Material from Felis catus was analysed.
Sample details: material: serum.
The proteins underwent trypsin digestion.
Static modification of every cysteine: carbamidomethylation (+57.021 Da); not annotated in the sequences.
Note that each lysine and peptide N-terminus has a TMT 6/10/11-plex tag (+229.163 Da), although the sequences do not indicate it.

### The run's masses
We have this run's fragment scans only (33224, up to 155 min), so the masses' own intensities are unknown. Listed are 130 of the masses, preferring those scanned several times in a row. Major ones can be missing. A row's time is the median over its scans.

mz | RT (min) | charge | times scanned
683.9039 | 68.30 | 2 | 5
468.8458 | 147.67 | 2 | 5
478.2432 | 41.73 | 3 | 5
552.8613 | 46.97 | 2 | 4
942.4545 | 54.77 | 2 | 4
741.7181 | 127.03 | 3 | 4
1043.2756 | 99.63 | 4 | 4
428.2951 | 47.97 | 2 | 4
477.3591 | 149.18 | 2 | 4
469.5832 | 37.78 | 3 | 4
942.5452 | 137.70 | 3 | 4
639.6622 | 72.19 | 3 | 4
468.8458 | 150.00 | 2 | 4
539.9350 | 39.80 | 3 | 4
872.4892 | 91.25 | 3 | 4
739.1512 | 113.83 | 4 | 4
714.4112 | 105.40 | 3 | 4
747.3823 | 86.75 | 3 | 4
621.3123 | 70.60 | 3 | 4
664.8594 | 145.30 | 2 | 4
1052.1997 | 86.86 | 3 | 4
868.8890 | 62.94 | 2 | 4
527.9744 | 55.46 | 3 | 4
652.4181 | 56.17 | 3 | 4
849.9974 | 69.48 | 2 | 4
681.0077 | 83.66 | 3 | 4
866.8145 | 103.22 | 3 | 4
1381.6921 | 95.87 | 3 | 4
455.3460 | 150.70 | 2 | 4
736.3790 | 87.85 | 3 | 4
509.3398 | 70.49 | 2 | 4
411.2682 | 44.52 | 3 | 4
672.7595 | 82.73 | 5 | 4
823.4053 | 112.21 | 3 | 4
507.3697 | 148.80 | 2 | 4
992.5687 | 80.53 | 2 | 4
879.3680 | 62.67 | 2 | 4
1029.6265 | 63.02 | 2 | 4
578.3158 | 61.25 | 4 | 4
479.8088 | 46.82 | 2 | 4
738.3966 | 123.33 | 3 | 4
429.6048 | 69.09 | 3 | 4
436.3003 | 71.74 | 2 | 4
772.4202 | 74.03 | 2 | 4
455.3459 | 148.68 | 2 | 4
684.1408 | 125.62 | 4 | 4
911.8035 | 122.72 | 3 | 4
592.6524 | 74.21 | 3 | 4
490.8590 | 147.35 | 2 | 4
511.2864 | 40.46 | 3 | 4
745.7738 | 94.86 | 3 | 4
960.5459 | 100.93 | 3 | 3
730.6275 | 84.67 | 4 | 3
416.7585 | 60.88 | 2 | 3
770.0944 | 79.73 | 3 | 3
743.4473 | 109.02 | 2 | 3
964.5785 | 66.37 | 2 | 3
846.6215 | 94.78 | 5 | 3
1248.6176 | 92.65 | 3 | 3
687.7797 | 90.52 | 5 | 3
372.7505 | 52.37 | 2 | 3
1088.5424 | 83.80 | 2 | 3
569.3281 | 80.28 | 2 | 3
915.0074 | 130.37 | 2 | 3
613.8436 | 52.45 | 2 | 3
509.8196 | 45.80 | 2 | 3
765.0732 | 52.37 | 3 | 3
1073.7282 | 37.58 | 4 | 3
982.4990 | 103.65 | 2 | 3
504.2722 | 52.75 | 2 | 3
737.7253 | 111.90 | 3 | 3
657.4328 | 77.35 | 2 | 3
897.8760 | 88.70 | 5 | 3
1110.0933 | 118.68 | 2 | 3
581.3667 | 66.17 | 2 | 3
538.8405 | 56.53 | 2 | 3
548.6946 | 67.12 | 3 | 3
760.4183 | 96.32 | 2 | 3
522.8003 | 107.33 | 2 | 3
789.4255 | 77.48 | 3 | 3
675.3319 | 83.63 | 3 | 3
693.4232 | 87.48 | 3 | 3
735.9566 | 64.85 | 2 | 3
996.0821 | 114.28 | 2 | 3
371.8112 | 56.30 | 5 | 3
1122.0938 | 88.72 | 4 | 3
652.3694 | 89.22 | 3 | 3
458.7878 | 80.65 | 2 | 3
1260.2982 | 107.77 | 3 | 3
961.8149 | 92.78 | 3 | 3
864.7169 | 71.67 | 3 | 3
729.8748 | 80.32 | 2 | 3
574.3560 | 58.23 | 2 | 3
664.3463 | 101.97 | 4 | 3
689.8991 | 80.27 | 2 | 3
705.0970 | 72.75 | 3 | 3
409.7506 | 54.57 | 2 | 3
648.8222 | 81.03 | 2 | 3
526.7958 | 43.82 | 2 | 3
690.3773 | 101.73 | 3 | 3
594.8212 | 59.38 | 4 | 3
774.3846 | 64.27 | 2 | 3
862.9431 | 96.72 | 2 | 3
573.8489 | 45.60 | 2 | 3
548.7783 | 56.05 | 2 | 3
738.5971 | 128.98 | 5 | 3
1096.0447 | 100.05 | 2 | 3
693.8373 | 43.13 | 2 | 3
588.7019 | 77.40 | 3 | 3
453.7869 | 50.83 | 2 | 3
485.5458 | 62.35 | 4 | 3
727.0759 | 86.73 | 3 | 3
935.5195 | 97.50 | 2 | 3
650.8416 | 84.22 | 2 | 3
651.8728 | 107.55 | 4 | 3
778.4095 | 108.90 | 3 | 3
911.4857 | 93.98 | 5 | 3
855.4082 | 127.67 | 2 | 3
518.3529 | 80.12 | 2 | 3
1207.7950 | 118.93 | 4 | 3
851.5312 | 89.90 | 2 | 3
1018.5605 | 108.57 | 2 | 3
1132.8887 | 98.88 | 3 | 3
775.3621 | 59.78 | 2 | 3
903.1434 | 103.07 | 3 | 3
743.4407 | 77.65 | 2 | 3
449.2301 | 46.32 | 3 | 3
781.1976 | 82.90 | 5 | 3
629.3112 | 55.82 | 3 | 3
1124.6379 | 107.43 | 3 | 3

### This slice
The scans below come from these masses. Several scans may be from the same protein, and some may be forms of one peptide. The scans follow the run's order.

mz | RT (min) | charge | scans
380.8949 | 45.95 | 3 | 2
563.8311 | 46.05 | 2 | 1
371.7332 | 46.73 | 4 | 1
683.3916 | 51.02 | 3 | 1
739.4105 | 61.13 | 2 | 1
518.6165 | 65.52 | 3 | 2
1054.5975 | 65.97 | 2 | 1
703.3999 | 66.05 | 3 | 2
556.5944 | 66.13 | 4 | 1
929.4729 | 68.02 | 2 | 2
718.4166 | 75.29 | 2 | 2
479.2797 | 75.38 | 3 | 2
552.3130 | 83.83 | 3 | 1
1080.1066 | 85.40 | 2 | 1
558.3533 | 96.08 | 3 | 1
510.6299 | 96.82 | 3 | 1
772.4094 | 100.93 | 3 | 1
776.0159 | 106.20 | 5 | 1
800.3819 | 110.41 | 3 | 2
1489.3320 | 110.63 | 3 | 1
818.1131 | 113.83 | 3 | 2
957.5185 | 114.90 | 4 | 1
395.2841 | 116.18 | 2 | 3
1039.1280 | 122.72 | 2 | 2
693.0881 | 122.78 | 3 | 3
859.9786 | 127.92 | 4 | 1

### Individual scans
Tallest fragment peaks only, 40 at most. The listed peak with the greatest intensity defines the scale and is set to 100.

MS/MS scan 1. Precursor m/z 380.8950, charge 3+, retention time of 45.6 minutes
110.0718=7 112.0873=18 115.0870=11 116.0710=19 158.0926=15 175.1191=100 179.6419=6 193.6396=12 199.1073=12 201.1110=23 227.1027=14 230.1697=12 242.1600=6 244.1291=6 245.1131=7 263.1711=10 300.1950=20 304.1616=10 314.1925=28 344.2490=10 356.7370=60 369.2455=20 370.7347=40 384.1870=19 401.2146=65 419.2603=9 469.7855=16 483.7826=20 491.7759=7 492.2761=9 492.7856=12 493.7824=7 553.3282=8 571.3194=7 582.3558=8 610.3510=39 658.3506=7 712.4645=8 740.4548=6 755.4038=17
Leading candidate: not identified

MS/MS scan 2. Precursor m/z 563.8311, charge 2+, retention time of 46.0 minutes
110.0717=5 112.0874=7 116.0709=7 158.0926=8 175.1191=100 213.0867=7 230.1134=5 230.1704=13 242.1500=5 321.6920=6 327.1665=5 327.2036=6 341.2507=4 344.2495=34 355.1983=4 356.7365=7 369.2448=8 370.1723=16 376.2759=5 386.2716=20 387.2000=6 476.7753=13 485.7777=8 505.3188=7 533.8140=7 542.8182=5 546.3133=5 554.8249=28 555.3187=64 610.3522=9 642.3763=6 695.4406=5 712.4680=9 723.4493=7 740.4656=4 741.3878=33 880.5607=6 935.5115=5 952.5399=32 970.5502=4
Leading candidate: RPSGIPDR (good, 85%)
Source protein: Ig lambda variable (A0A291NHA8)
Peak labels:
175.12: y(1)
555.32: precursor-NH3++
741.39: y(7)
952.54: b(7)
554.82: precursor-H2O++
386.27: b(1)
370.17: y(3)-NH3
476.78: b(7)++
230.17: intact tag
610.35: b(4)-NH3
712.47: a(5)
158.09: y(1)-NH3
112.09: immonium R-NH3
213.09: PD internal
387.20: y(3)
935.51: b(7)-NH3
740.47: b(5)
355.20: PSGI internal

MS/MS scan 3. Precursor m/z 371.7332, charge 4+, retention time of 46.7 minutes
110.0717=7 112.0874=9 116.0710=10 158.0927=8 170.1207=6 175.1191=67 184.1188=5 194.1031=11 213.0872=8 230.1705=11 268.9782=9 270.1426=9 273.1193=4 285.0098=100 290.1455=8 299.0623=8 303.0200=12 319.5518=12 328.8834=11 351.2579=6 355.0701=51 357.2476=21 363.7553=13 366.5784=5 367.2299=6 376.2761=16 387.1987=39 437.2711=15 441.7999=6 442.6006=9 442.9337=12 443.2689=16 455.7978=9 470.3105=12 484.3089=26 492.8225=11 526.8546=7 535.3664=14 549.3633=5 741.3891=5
Compared with scan 2, the neutral mass is about 357.26 Da heavier. Shared peaks include that scan's y(1), y(3) and y(7).
Leading candidate: KRPSGIPDR (firm, 98%)
Source protein: Ig lambda variable (A0A291NHA8)
Peak labels:
175.12: y(1)
387.20: y(3)
484.31: b(5)-NH3++
437.27: b(8)+++
363.76: b(2)-NH3++
328.88: b(5)+++
194.10: y(3)++
492.82: b(5)++
230.17: intact tag
455.80: b(4)-NH3++
112.09: immonium R-NH3
290.15: y(2)
158.09: y(1)-NH3
367.23: precursor-H2O++++
366.58: b(6)+++
741.39: y(7)
549.36: b(6)++
273.12: y(2)-NH3

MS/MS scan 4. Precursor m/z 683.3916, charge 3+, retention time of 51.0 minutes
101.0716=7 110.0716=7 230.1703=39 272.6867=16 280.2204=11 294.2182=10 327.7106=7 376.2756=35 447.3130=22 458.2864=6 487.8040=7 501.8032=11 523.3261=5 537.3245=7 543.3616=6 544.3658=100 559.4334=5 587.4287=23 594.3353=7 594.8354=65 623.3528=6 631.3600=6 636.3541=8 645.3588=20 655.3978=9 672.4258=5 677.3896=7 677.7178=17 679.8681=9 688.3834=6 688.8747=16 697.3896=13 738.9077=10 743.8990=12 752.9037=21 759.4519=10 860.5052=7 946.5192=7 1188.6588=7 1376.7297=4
Leading candidate: KPSGSSADTSQPAK (firm, 99%)
Source protein: Inter-alpha-trypsin inhibitor heavy chain 4 (ITIH4, A0ABI7XZM6)
Peak labels:
544.37: y(3)
594.84: b(8)++
230.17: intact tag
376.28: y(1)
587.43: b(1)
447.31: y(2)
752.90: b(11)++
645.36: b(9)++
677.72: precursor-NH3+++
272.69: y(3)++
688.87: b(10)++
743.90: b(11)-H2O++
501.80: b(6)++
294.22: b(1)++
759.45: y(5)
679.87: b(10)-H2O++
655.40: y(4)-NH3
636.35: b(9)-H2O++
677.39: precursor-H2O+++
101.07: immonium Q
860.51: y(6)
1188.66: b(8)
537.32: b(7)++
458.29: b(5)++
672.43: y(4)
559.43: a(1)

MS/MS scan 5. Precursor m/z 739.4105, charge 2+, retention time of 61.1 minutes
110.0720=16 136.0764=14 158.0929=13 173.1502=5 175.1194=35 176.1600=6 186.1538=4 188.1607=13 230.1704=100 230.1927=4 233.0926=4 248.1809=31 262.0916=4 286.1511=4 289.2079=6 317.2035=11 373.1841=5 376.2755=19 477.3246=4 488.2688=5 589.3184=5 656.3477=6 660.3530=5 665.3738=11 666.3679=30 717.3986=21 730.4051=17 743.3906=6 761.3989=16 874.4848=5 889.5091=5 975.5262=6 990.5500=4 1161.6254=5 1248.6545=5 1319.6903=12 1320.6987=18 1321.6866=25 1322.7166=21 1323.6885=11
Leading candidate: SGNTATLTISGAR (firm, 99%)
Source protein: Ig lambda variable (A0A291NHA8)
Peak labels:
230.17: intact tag
175.12: y(1)
730.41: precursor-H2O++
761.40: b(6)
158.09: y(1)-NH3
317.20: b(1)
743.39: b(6)-H2O
289.21: a(1)
975.53: b(8)
488.27: b(3)
373.18: y(4)-NH3
1161.63: y(12)
660.35: b(5)
889.51: y(9)
874.48: b(7)
589.32: b(4)
990.55: y(10)
286.15: y(3)-NH3

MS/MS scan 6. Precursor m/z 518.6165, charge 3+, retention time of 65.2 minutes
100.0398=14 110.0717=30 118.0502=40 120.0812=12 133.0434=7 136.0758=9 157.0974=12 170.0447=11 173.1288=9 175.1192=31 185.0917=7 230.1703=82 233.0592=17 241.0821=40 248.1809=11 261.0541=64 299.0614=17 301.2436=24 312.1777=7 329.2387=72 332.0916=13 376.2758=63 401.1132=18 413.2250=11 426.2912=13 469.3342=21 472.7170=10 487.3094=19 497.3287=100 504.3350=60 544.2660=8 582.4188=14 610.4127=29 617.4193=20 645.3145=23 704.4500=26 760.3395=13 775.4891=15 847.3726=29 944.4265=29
Leading candidate: VPAIPSDTMTHR (firm, 99%)
Source protein: Inter-alpha-trypsin inhibitor heavy chain 4 (ITIH4, A0ABI7XZM6)
Peak labels:
497.33: b(3)
230.17: intact tag
329.24: b(1)
175.12: y(1)
110.07: immonium H
944.43: y(8)
847.37: y(7)
610.41: b(4)
301.24: a(1)
645.31: y(5)
469.33: a(3)
582.42: a(4)
760.34: y(6)
426.29: b(2)
157.10: PS-CO internal
413.23: y(3)
472.72: y(8)++
544.27: y(4)
312.18: y(2)
185.09: PS internal

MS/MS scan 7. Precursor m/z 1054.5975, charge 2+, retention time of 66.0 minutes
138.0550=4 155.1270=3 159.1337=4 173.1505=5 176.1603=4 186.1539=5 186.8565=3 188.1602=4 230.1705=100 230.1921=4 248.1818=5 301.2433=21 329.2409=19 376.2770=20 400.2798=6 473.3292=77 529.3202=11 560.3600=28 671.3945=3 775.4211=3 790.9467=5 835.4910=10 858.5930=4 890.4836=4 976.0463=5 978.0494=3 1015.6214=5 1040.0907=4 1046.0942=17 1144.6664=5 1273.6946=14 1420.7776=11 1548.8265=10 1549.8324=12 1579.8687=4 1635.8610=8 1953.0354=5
Leading candidate: VAEKEEEFQSPK (firm, 99%)
Source protein: Inter-alpha-trypsin inhibitor heavy chain 4 (ITIH4, A0ABI7XZM6)
Peak labels:
230.17: intact tag
473.33: y(2)
560.36: y(3)
301.24: a(1)
376.28: y(1)
329.24: b(1)
1046.09: precursor-NH3++
1273.69: b(7)
1549.83: b(9) isotope
1420.78: b(8)
529.32: b(3)
1548.83: b(9)
835.49: y(5)
1635.86: b(10)
400.28: b(2)
1015.62: b(5)
1144.67: b(6)
1579.87: y(9)
890.48: y(11)++
671.39: y(4)-NH3

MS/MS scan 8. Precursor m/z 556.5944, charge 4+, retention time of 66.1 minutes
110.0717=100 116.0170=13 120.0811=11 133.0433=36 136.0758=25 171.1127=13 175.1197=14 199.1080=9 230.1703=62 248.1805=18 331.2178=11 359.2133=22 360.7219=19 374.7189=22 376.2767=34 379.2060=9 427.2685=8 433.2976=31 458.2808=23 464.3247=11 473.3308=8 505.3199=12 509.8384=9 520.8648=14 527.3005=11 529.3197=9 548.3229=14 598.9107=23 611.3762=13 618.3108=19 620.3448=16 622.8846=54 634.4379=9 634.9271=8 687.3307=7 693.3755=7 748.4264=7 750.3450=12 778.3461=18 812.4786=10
Leading candidate: KQVLLVGAPTHDEK picked at isotope +1 (firm, 99%)
Source protein: Phosphatidylinositol-glycan-specific phospholipase D (GPLD1, A0ABI7ZE68)
Peak labels:
110.07: immonium H
230.17: intact tag
376.28: y(1)
598.91: b(7)++
620.34: y(3)
520.86: b(5)++
505.32: y(2)
464.32: b(4)++
379.21: y(4)++

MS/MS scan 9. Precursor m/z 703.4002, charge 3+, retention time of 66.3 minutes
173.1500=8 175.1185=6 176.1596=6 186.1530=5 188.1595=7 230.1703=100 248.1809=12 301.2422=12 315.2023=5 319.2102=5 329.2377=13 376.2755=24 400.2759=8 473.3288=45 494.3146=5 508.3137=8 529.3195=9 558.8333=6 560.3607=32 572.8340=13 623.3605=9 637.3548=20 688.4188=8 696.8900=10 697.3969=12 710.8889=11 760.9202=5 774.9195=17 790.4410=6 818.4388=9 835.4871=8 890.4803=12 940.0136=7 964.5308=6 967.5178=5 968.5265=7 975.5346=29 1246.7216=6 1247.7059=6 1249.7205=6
The same neutral mass as scan 7, in a different charge state and at about the same time. The peaks in common include scan 7's b(1), b(2), b(3), y(1), y(2), y(3), y(5) and y(11)++.
Leading candidate: VAEKEEEFQSPK (firm, 99%)
Source protein: Inter-alpha-trypsin inhibitor heavy chain 4 (ITIH4, A0ABI7XZM6)
Peak labels:
230.17: intact tag
473.33: y(2)
560.36: y(3)
376.28: y(1)
637.35: b(7)++
774.92: b(9)++
329.24: b(1)
572.83: b(6)++
890.48: y(11)++
697.40: precursor-H2O+++
301.24: a(1)
710.89: b(8)++
818.44: b(10)++
529.32: b(3)
688.42: y(4)
400.28: b(2)
835.49: y(5)
508.31: b(5)++
964.53: y(6)
790.44: y(9)++

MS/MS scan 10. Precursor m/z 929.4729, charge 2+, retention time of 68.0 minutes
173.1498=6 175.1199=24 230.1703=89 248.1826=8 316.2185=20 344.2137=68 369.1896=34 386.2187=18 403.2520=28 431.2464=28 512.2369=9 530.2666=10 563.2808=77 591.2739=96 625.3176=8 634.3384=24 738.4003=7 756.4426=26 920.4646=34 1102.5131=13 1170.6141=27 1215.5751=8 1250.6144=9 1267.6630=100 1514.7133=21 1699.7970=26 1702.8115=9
Leading candidate: NSCPPTSELLGSPNR (firm, 99%)
Source protein: Glutathione peroxidase (GPX3, A0ABI7YDU6)
Peak labels:
1267.66: y(12)
591.27: b(3)
230.17: intact tag
563.28: a(3)
344.21: b(1)
920.46: precursor-H2O++
369.19: y(3)-NH3
431.25: b(2)
403.25: a(2)
1170.61: y(11)
756.44: y(7)
634.34: y(12)++
175.12: y(1)
1514.71: y(14)
316.22: a(1)
386.22: y(3)
1102.51: b(8)
530.27: y(5)
1250.61: y(12)-NH3
512.24: PPTSE internal
625.32: PPTSEL internal
1215.58: b(9)

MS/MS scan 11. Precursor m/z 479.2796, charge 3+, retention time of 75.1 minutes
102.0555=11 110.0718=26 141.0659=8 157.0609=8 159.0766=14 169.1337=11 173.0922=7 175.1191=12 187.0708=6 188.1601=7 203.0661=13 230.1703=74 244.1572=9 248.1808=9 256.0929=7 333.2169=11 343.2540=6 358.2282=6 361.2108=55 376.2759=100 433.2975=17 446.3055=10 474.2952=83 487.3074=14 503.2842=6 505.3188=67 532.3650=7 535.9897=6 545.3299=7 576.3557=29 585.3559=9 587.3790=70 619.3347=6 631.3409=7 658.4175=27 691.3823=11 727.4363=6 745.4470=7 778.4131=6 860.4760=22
Leading candidate: MILASDAEK (firm, 99%)
Source protein: Inter-alpha-trypsin inhibitor heavy chain 4 (ITIH4, A0ABI7XZM6)
Peak labels:
376.28: y(1)
474.30: b(2)
230.17: intact tag
587.38: b(3)
505.32: y(2)
361.21: b(1)
576.36: y(3)
658.42: b(4)
860.48: b(6)
159.08: AS internal
487.31: y(2)-H2O
203.07: SD internal
691.38: y(4)
102.06: immonium E
333.22: a(1)
244.16: y(2)-H2O++
141.07: AS-H2O internal
745.45: b(5)
727.44: b(5)-H2O
187.07: DA internal
778.41: y(5)

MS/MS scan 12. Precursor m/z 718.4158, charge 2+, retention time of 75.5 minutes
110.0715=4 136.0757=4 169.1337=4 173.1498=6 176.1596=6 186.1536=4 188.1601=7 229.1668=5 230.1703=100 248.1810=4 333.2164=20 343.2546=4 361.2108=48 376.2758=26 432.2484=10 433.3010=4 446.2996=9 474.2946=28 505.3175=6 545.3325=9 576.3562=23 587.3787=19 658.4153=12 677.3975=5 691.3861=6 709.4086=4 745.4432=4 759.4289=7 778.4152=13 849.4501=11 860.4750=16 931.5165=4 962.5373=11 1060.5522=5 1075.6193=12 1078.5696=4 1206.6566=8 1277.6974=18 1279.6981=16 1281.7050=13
Same neutral mass as scan 11, in a different charge state and at about the same time. Shared peaks include that scan's b(4), b(5), b(6), y(1), y(2), y(3), y(4) and y(5).
Leading candidate: MILASDAEK (firm, 99%)
Source protein: Inter-alpha-trypsin inhibitor heavy chain 4 (ITIH4, A0ABI7XZM6)
Peak labels:
230.17: intact tag
361.21: b(1)
474.29: b(2)
376.28: y(1)
576.36: y(3)
333.22: a(1)
587.38: b(3)
860.48: b(6)
778.42: y(5)
1075.62: y(8)
658.42: b(4)
849.45: y(6)
962.54: y(7)
446.30: a(2)
505.32: y(2)
691.39: y(4)
1060.55: b(8)
931.52: b(7)
709.41: precursor-H2O++
745.44: b(5)

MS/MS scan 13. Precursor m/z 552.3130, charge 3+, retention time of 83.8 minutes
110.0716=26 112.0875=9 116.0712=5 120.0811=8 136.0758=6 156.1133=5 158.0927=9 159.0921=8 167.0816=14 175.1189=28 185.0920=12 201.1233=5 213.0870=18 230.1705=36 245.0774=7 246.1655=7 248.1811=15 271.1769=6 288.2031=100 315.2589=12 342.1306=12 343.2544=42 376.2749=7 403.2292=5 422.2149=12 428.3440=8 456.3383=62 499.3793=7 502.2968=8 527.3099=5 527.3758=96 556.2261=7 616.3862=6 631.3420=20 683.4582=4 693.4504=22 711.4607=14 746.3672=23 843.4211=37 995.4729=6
Leading candidate: LLAPSTPDEVDLR (firm, 99%)
Source protein: Inter-alpha-trypsin inhibitor heavy chain 4 (ITIH4, A0ABI7XZM6)
Peak labels:
288.20: y(2)
527.38: b(3)
456.34: b(2)
343.25: b(1)
843.42: y(7)
230.17: intact tag
175.12: y(1)
746.37: y(6)
693.45: b(5)-H2O
631.34: y(5)
213.09: PD internal
167.08: PS-H2O internal
711.46: b(5)
315.26: a(1)
342.13: PDE internal
185.09: PS internal
422.21: y(7)++
158.09: y(1)-NH3
112.09: immonium R-NH3
428.34: a(2)
502.30: y(4)
499.38: a(3)
245.08: DE internal
556.23: PDEVD internal
271.18: y(2)-NH3
403.23: y(3)

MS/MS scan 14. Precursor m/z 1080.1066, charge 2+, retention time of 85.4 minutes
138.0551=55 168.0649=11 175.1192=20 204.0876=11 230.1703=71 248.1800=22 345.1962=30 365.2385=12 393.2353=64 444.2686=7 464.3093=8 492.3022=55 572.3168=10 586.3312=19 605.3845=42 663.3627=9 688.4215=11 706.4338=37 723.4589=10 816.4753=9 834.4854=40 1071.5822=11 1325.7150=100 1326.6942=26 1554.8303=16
Leading candidate: YVLTQPPSVSVNLGQTAR (good, 90%)
Source protein: Ig lambda variable (A0A291NHA8)
Peak labels:
1325.72: y(13)
230.17: intact tag
393.24: b(1)
492.30: b(2)
605.38: b(3)
834.49: b(5)
706.43: b(4)
175.12: y(1)
1554.83: y(15)
365.24: a(1)
688.42: b(4)-H2O
1071.58: precursor-NH3++
663.36: y(13)++
816.48: b(5)-H2O
464.31: a(2)

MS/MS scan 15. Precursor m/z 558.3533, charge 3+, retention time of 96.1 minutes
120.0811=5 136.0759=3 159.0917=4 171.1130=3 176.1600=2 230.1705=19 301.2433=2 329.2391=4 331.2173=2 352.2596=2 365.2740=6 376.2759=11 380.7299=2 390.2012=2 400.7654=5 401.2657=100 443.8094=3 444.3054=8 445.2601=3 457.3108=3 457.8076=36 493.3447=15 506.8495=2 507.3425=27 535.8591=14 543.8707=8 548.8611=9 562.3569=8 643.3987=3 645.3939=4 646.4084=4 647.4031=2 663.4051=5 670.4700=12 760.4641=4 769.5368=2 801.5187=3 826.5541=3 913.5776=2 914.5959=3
Leading candidate: TLLLVGSPTWK (firm, 99%)
Source protein: Phosphatidylinositol-glycan-specific phospholipase D (GPLD1, A0ABI7ZE68)
Peak labels:
230.17: intact tag
670.47: b(4)
376.28: y(1)
444.31: b(2)
562.36: y(2)
663.41: y(3)
159.09: immonium W
645.39: y(3)-H2O
760.46: y(4)
826.55: b(6)
331.22: b(1)
769.54: b(5)
913.58: b(7)
380.73: y(4)++

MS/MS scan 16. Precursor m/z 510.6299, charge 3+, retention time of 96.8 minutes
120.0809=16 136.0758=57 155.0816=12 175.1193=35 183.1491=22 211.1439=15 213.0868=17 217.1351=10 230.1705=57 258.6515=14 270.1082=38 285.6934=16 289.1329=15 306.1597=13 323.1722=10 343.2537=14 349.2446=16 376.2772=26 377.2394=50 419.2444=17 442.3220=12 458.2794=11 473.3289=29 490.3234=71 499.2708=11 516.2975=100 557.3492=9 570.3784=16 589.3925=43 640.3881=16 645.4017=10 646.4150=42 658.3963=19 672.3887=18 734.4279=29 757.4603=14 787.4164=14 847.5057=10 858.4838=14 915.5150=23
Leading candidate: FLVGPDGVPLMR (firm, 99%)
Source protein: Glutathione peroxidase (GPX3, A0ABI7YDU6)
Peak labels:
516.30: y(4)
490.32: b(2)
230.17: intact tag
377.24: b(1)
589.39: b(3)
646.42: b(4)
270.11: GPD internal
175.12: y(1)
915.52: b(7)
183.15: PL-CO internal
672.39: y(6)
213.09: PD internal
419.24: y(3)
120.08: immonium F
349.24: a(1)
289.13: y(2)-NH3
211.14: PL internal
787.42: y(7)
258.65: y(4)++
306.16: y(2)
155.08: GP internal
499.27: y(4)-NH3

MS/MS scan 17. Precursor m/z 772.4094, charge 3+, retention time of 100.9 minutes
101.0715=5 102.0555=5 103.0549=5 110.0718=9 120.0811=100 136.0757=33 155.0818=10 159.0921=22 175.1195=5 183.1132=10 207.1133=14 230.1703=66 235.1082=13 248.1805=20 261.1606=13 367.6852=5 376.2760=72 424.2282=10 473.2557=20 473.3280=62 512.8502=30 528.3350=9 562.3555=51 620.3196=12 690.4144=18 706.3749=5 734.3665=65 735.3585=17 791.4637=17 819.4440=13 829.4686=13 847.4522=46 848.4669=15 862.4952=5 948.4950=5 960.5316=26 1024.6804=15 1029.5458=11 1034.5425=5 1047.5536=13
Leading candidate: DQFNLISFSGDATQWK (firm, 99%)
Source protein: Inter-alpha-trypsin inhibitor heavy chain 4 (ITIH4, A0ABI7XZM6)
Peak labels:
120.08: immonium F
376.28: y(1)
230.17: intact tag
734.37: b(4)
562.36: y(2)
847.45: b(5)
960.53: b(6)
159.09: immonium W
473.26: b(2)
690.41: y(3)
791.46: y(4)
207.11: SF-CO internal
1047.55: b(7)
235.11: SF internal
620.32: b(3)
1029.55: b(7)-H2O
101.07: immonium Q
862.50: y(5)
1034.54: y(7)
706.37: a(4)

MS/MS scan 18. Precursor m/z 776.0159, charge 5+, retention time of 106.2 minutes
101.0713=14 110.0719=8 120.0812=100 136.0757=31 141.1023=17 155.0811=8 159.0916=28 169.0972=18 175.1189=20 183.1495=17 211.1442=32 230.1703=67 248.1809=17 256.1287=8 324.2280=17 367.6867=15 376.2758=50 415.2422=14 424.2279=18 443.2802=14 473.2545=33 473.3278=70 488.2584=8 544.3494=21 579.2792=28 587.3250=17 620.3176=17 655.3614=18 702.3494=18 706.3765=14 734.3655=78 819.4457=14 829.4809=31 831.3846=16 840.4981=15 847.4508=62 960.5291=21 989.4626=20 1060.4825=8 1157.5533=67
Relative to scan 17, this peptide measures about 1560.84 Da heavier. The peaks in common include scan 17's b(2), b(3), b(4), b(5) and b(6).
Leading candidate: DQFNLISFSGDATQWKPLLVPASAEDVNQAR (good, 90%)
Source protein: Inter-alpha-trypsin inhibitor heavy chain 4 (ITIH4, A0ABI7XZM6)
Peak labels:
120.08: immonium F
734.37: b(4)
230.17: intact tag
1157.55: y(11)
847.45: b(5)
473.25: b(2)
211.14: PL internal
579.28: y(11)++
159.09: immonium W
960.53: b(6)
175.12: y(1)
989.46: y(9)
169.10: PA internal
702.35: y(6)
141.10: PA-CO internal
620.32: b(3)
183.15: PL-CO internal
324.23: PLL internal
587.33: y(5)
831.38: y(7)
101.07: immonium Q
488.26: y(4)
256.13: PAS internal

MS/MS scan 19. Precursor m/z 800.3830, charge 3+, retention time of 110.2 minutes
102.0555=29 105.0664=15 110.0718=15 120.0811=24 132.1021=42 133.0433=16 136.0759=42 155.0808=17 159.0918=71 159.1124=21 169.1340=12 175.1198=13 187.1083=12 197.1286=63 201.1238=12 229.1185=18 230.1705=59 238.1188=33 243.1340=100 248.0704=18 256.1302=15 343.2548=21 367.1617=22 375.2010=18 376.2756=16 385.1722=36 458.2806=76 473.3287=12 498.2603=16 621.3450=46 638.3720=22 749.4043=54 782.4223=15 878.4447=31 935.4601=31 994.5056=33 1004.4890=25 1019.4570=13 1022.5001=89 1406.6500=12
Leading candidate: LDYQEGSPGTEISCWSVEL (firm, 99%)
Source protein: Inter-alpha-trypsin inhibitor heavy chain 4 (ITIH4, A0ABI7XZM6)
Peak labels:
243.13: y(2)-H2O
1022.50: b(7)
458.28: b(2)
159.09: immonium W
230.17: intact tag
749.40: b(4)
621.35: b(3)
132.10: y(1)
136.08: immonium Y
385.17: PGTE internal
994.51: a(7)
238.12: PGT-H2O internal
935.46: b(6)
878.44: b(5)
102.06: immonium E
1004.49: b(7)-H2O
343.25: b(1)
159.11: SV-CO internal
229.12: VE internal
248.07: SC internal
155.08: PG internal
133.04: immonium C(cam)
256.13: PGT internal
201.12: IS internal
187.11: SV internal

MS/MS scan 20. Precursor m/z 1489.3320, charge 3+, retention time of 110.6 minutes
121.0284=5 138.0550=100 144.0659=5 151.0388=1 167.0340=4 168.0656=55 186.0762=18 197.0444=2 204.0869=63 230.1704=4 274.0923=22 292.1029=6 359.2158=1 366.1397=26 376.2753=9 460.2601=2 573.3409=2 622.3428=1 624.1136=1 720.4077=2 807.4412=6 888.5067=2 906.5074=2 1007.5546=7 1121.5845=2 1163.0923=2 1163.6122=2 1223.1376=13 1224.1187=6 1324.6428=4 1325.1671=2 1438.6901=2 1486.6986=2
Leading candidate: ETLFSVTPGLNMTMDK plus an N-glycan near 2223 Da; its composition is open, taking the precursor as the M+1 isotope peak (good, 90%)
Source protein: Inter-alpha-trypsin inhibitor heavy chain 4 (ITIH4, A0ABI7XZM6)
Peak labels:
138.06: HexNAc fragment
204.09: HexNAc
168.07: HexNAc-2H2O
366.14: HexHexNAc
186.08: HexNAc-H2O
1223.14: Y1++
376.28: y(1)
1007.55: b(7)
807.44: b(5)
144.07: HexNAc fragment
230.17: intact tag
906.51: b(6)
573.34: b(3)
720.41: b(4)
1121.58: Y0++
888.51: b(6)-H2O
460.26: b(2)
359.22: b(1)
622.34: y(3)

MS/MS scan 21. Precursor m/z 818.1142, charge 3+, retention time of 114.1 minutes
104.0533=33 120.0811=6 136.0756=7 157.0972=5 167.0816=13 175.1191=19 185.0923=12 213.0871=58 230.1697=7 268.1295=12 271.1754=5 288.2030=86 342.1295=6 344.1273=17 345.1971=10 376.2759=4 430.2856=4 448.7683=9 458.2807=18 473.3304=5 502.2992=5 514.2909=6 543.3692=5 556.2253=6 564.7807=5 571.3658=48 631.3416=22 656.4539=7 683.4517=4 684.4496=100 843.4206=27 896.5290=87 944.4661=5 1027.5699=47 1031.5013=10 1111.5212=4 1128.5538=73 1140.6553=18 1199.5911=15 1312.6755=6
Compared with scan 13, this peptide measures about 797.40 Da heavier. Recurring here: that scan's y(1), y(2), y(4), y(5) and y(7). Shifted by that mass: scan 13's b(1) to 1140.66 (b(8) here).
Leading candidate: DLLLPDMLLAPSTPDEVDLR (firm, 99%)
Source protein: Inter-alpha-trypsin inhibitor heavy chain 4 (ITIH4, A0ABI7XZM6)
Peak labels:
684.45: b(4)
896.53: b(6)
288.20: y(2)
1128.55: y(10)
213.09: PD internal
571.37: b(3)
1027.57: b(7)
104.05: immonium M
843.42: y(7)
631.34: y(5)
175.12: y(1)
1140.66: b(8)
458.28: b(2)
344.13: PDM internal
1199.59: y(11)
167.08: PS-H2O internal
185.09: PS internal
345.20: b(1)
1031.50: y(9)
230.17: intact tag
656.45: a(4)
342.13: PDE internal
1312.68: y(12)
556.23: PDEVD internal
502.30: y(4)
157.10: PS-CO internal
271.18: y(2)-NH3
564.78: y(10)++
543.37: a(3)
944.47: y(8)
430.29: a(2)
1111.52: y(10)-NH3

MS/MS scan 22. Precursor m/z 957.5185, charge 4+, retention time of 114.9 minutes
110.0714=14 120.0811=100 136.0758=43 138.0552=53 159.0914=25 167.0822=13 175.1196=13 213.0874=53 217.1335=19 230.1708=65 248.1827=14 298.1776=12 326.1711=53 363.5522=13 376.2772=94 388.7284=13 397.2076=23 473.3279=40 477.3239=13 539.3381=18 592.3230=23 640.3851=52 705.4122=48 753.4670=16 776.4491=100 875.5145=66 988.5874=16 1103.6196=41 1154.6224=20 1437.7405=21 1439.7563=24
Leading candidate: FGSALAVLDFNQDGVPDLAVGAPSVGSEQLTYK picked at isotope +3 (good, 85%)
Source protein: Phosphatidylinositol-glycan-specific phospholipase D (GPLD1, A0ABI7ZE68)
Peak labels:
776.45: b(6)
120.08: immonium F
376.28: y(1)
875.51: b(7)
230.17: intact tag
326.17: PDL internal
213.09: PD internal
640.39: y(3)
705.41: b(5)
136.08: immonium Y
1103.62: b(9)
592.32: b(4)
397.21: PDLA internal
1154.62: y(8)
539.34: y(2)
753.47: y(4)
988.59: b(8)

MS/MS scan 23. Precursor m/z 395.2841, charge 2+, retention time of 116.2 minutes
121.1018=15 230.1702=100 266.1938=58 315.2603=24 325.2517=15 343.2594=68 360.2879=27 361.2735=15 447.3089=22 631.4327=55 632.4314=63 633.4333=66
Leading candidate: no peptide assigned

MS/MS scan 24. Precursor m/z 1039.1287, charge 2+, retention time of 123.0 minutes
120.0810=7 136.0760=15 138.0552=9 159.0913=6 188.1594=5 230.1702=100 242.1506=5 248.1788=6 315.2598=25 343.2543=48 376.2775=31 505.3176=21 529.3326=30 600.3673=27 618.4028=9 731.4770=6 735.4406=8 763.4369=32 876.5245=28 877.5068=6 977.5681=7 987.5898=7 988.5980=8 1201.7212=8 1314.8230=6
Leading candidate: LWAYLTIQQLLEK (firm, 99%)
Source protein: Inter-alpha-trypsin inhibitor heavy chain 4 (ITIH4, A0ABI7XZM6)
Peak labels:
230.17: intact tag
343.25: b(1)
763.44: b(4)
376.28: y(1)
529.33: b(2)
876.52: b(5)
600.37: b(3)
315.26: a(1)
505.32: y(2)
136.08: immonium Y
618.40: y(3)
988.60: y(6) isotope
1201.72: y(8)
735.44: a(4)
987.59: y(6)
977.57: b(6)
1314.82: y(9)
159.09: immonium W
731.48: y(4)
242.15: IQ internal

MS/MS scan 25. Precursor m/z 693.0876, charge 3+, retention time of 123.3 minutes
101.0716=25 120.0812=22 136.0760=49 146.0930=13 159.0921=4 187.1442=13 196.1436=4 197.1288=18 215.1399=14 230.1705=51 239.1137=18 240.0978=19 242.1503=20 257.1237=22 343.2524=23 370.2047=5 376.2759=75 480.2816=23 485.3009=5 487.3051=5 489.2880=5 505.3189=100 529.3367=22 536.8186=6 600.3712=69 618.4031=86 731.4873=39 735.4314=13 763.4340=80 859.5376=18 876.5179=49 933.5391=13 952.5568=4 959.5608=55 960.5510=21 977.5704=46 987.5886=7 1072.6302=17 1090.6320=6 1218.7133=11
Same neutral mass as scan 24, in a different charge state and at about the same time. The peaks in common include scan 24's b(3), b(4), b(5), b(6), y(1), y(2), y(3) and y(4).
Leading candidate: LWAYLTIQQLLEK (firm, 99%)
Source protein: Inter-alpha-trypsin inhibitor heavy chain 4 (ITIH4, A0ABI7XZM6)
Peak labels:
505.32: y(2)
618.40: y(3)
763.43: b(4)
376.28: y(1)
600.37: b(3)
959.56: b(6)-H2O
230.17: intact tag
136.08: immonium Y
876.52: b(5)
977.57: b(6)
731.49: y(4)
101.07: immonium Q
343.25: b(1)
529.34: b(2)
257.12: QQ internal
242.15: IQ internal
859.54: y(5)
197.13: LT-H2O internal
1072.63: b(7)-H2O
215.14: LT internal
187.14: LT-CO internal
1218.71: b(8)
487.31: y(2)-H2O
485.30: y(6)-H2O++
159.09: immonium W

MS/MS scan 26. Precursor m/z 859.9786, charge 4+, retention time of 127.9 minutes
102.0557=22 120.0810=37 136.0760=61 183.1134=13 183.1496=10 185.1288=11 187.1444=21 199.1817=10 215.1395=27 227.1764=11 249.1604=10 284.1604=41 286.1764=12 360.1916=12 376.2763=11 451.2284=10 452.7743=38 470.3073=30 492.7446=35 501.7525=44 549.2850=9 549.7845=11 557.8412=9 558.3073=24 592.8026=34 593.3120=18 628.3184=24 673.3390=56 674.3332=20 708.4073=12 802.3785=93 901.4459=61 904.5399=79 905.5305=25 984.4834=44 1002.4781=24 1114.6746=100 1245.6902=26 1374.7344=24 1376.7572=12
Leading candidate: no reliable match
Several fragments fit a peptide of similar m/z: GGVDDEVTLSAYITIALLEMPLPVTHPVVR (4+), giving y(4) 470.31, b(4) 558.31, b(5) 673.34, b(6) 802.38, b(7) 901.45, y(8) 904.54, y(10) 1114.67

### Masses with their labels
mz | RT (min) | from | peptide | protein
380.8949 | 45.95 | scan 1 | unknown | -
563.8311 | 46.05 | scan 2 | RPSGIPDR | Ig lambda variable (A0A291NHA8)
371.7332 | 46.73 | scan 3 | KRPSGIPDR | Ig lambda variable (A0A291NHA8)
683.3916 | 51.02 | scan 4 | KPSGSSADTSQPAK | ITIH4
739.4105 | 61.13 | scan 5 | SGNTATLTISGAR | Ig lambda variable (A0A291NHA8)
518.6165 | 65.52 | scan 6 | VPAIPSDTMTHR | ITIH4
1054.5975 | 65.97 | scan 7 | VAEKEEEFQSPK | ITIH4
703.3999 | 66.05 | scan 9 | VAEKEEEFQSPK | ITIH4
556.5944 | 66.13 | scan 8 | KQVLLVGAPTHDEK picked at isotope +1 | GPLD1
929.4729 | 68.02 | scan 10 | NSCPPTSELLGSPNR | GPX3
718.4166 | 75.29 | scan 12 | MILASDAEK | ITIH4
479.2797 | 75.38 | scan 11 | MILASDAEK | ITIH4
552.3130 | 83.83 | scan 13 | LLAPSTPDEVDLR | ITIH4
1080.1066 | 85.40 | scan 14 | YVLTQPPSVSVNLGQTAR | Ig lambda variable (A0A291NHA8)
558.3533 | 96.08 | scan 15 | TLLLVGSPTWK | GPLD1
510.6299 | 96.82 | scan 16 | FLVGPDGVPLMR | GPX3
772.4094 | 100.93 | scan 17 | DQFNLISFSGDATQWK | ITIH4
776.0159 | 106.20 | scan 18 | DQFNLISFSGDATQWKPLLVPASAEDVNQAR | ITIH4
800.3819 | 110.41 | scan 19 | LDYQEGSPGTEISCWSVEL | ITIH4
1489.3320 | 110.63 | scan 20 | ETLFSVTPGLNMTMDK plus an N-glycan near 2223 Da; its composition is open, taking the precursor as the M+1 isotope peak | ITIH4
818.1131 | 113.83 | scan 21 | DLLLPDMLLAPSTPDEVDLR | ITIH4
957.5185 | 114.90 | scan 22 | FGSALAVLDFNQDGVPDLAVGAPSVGSEQLTYK picked at isotope +3 | GPLD1
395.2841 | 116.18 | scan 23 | unknown | -
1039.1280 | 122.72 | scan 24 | LWAYLTIQQLLEK | ITIH4
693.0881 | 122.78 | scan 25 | LWAYLTIQQLLEK | ITIH4
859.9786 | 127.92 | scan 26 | unknown | -

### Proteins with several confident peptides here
- Scans 2, 3, 5 and 14: 4 peptides of Ig lambda variable (A0A291NHA8). These scans cover residues 21-38, 71-79 and 85-97 of its 186 residues.
- Scans 4, 6, 7, 9, 11, 12, 13, 17, 18, 19, 20, 21, 24 and 25: 11 peptides of Inter-alpha-trypsin inhibitor heavy chain 4 (ITIH4, A0ABI7XZM6). These scans cover residues 362-392, 580-591, 601-622, 726-745, 750-761, 766-779, 874-889 and 970-988 of its 988 residues.
- Scans 8, 15 and 22: 3 peptides of Phosphatidylinositol-glycan-specific phospholipase D (GPLD1, A0ABI7ZE68). These scans cover residues 449-481, 592-602 and 662-675 of its 839 residues.
- Scans 10 and 16: 2 peptides of Glutathione peroxidase (GPX3, A0ABI7YDU6). These scans cover residues 153-167 and 185-196 of its 225 residues.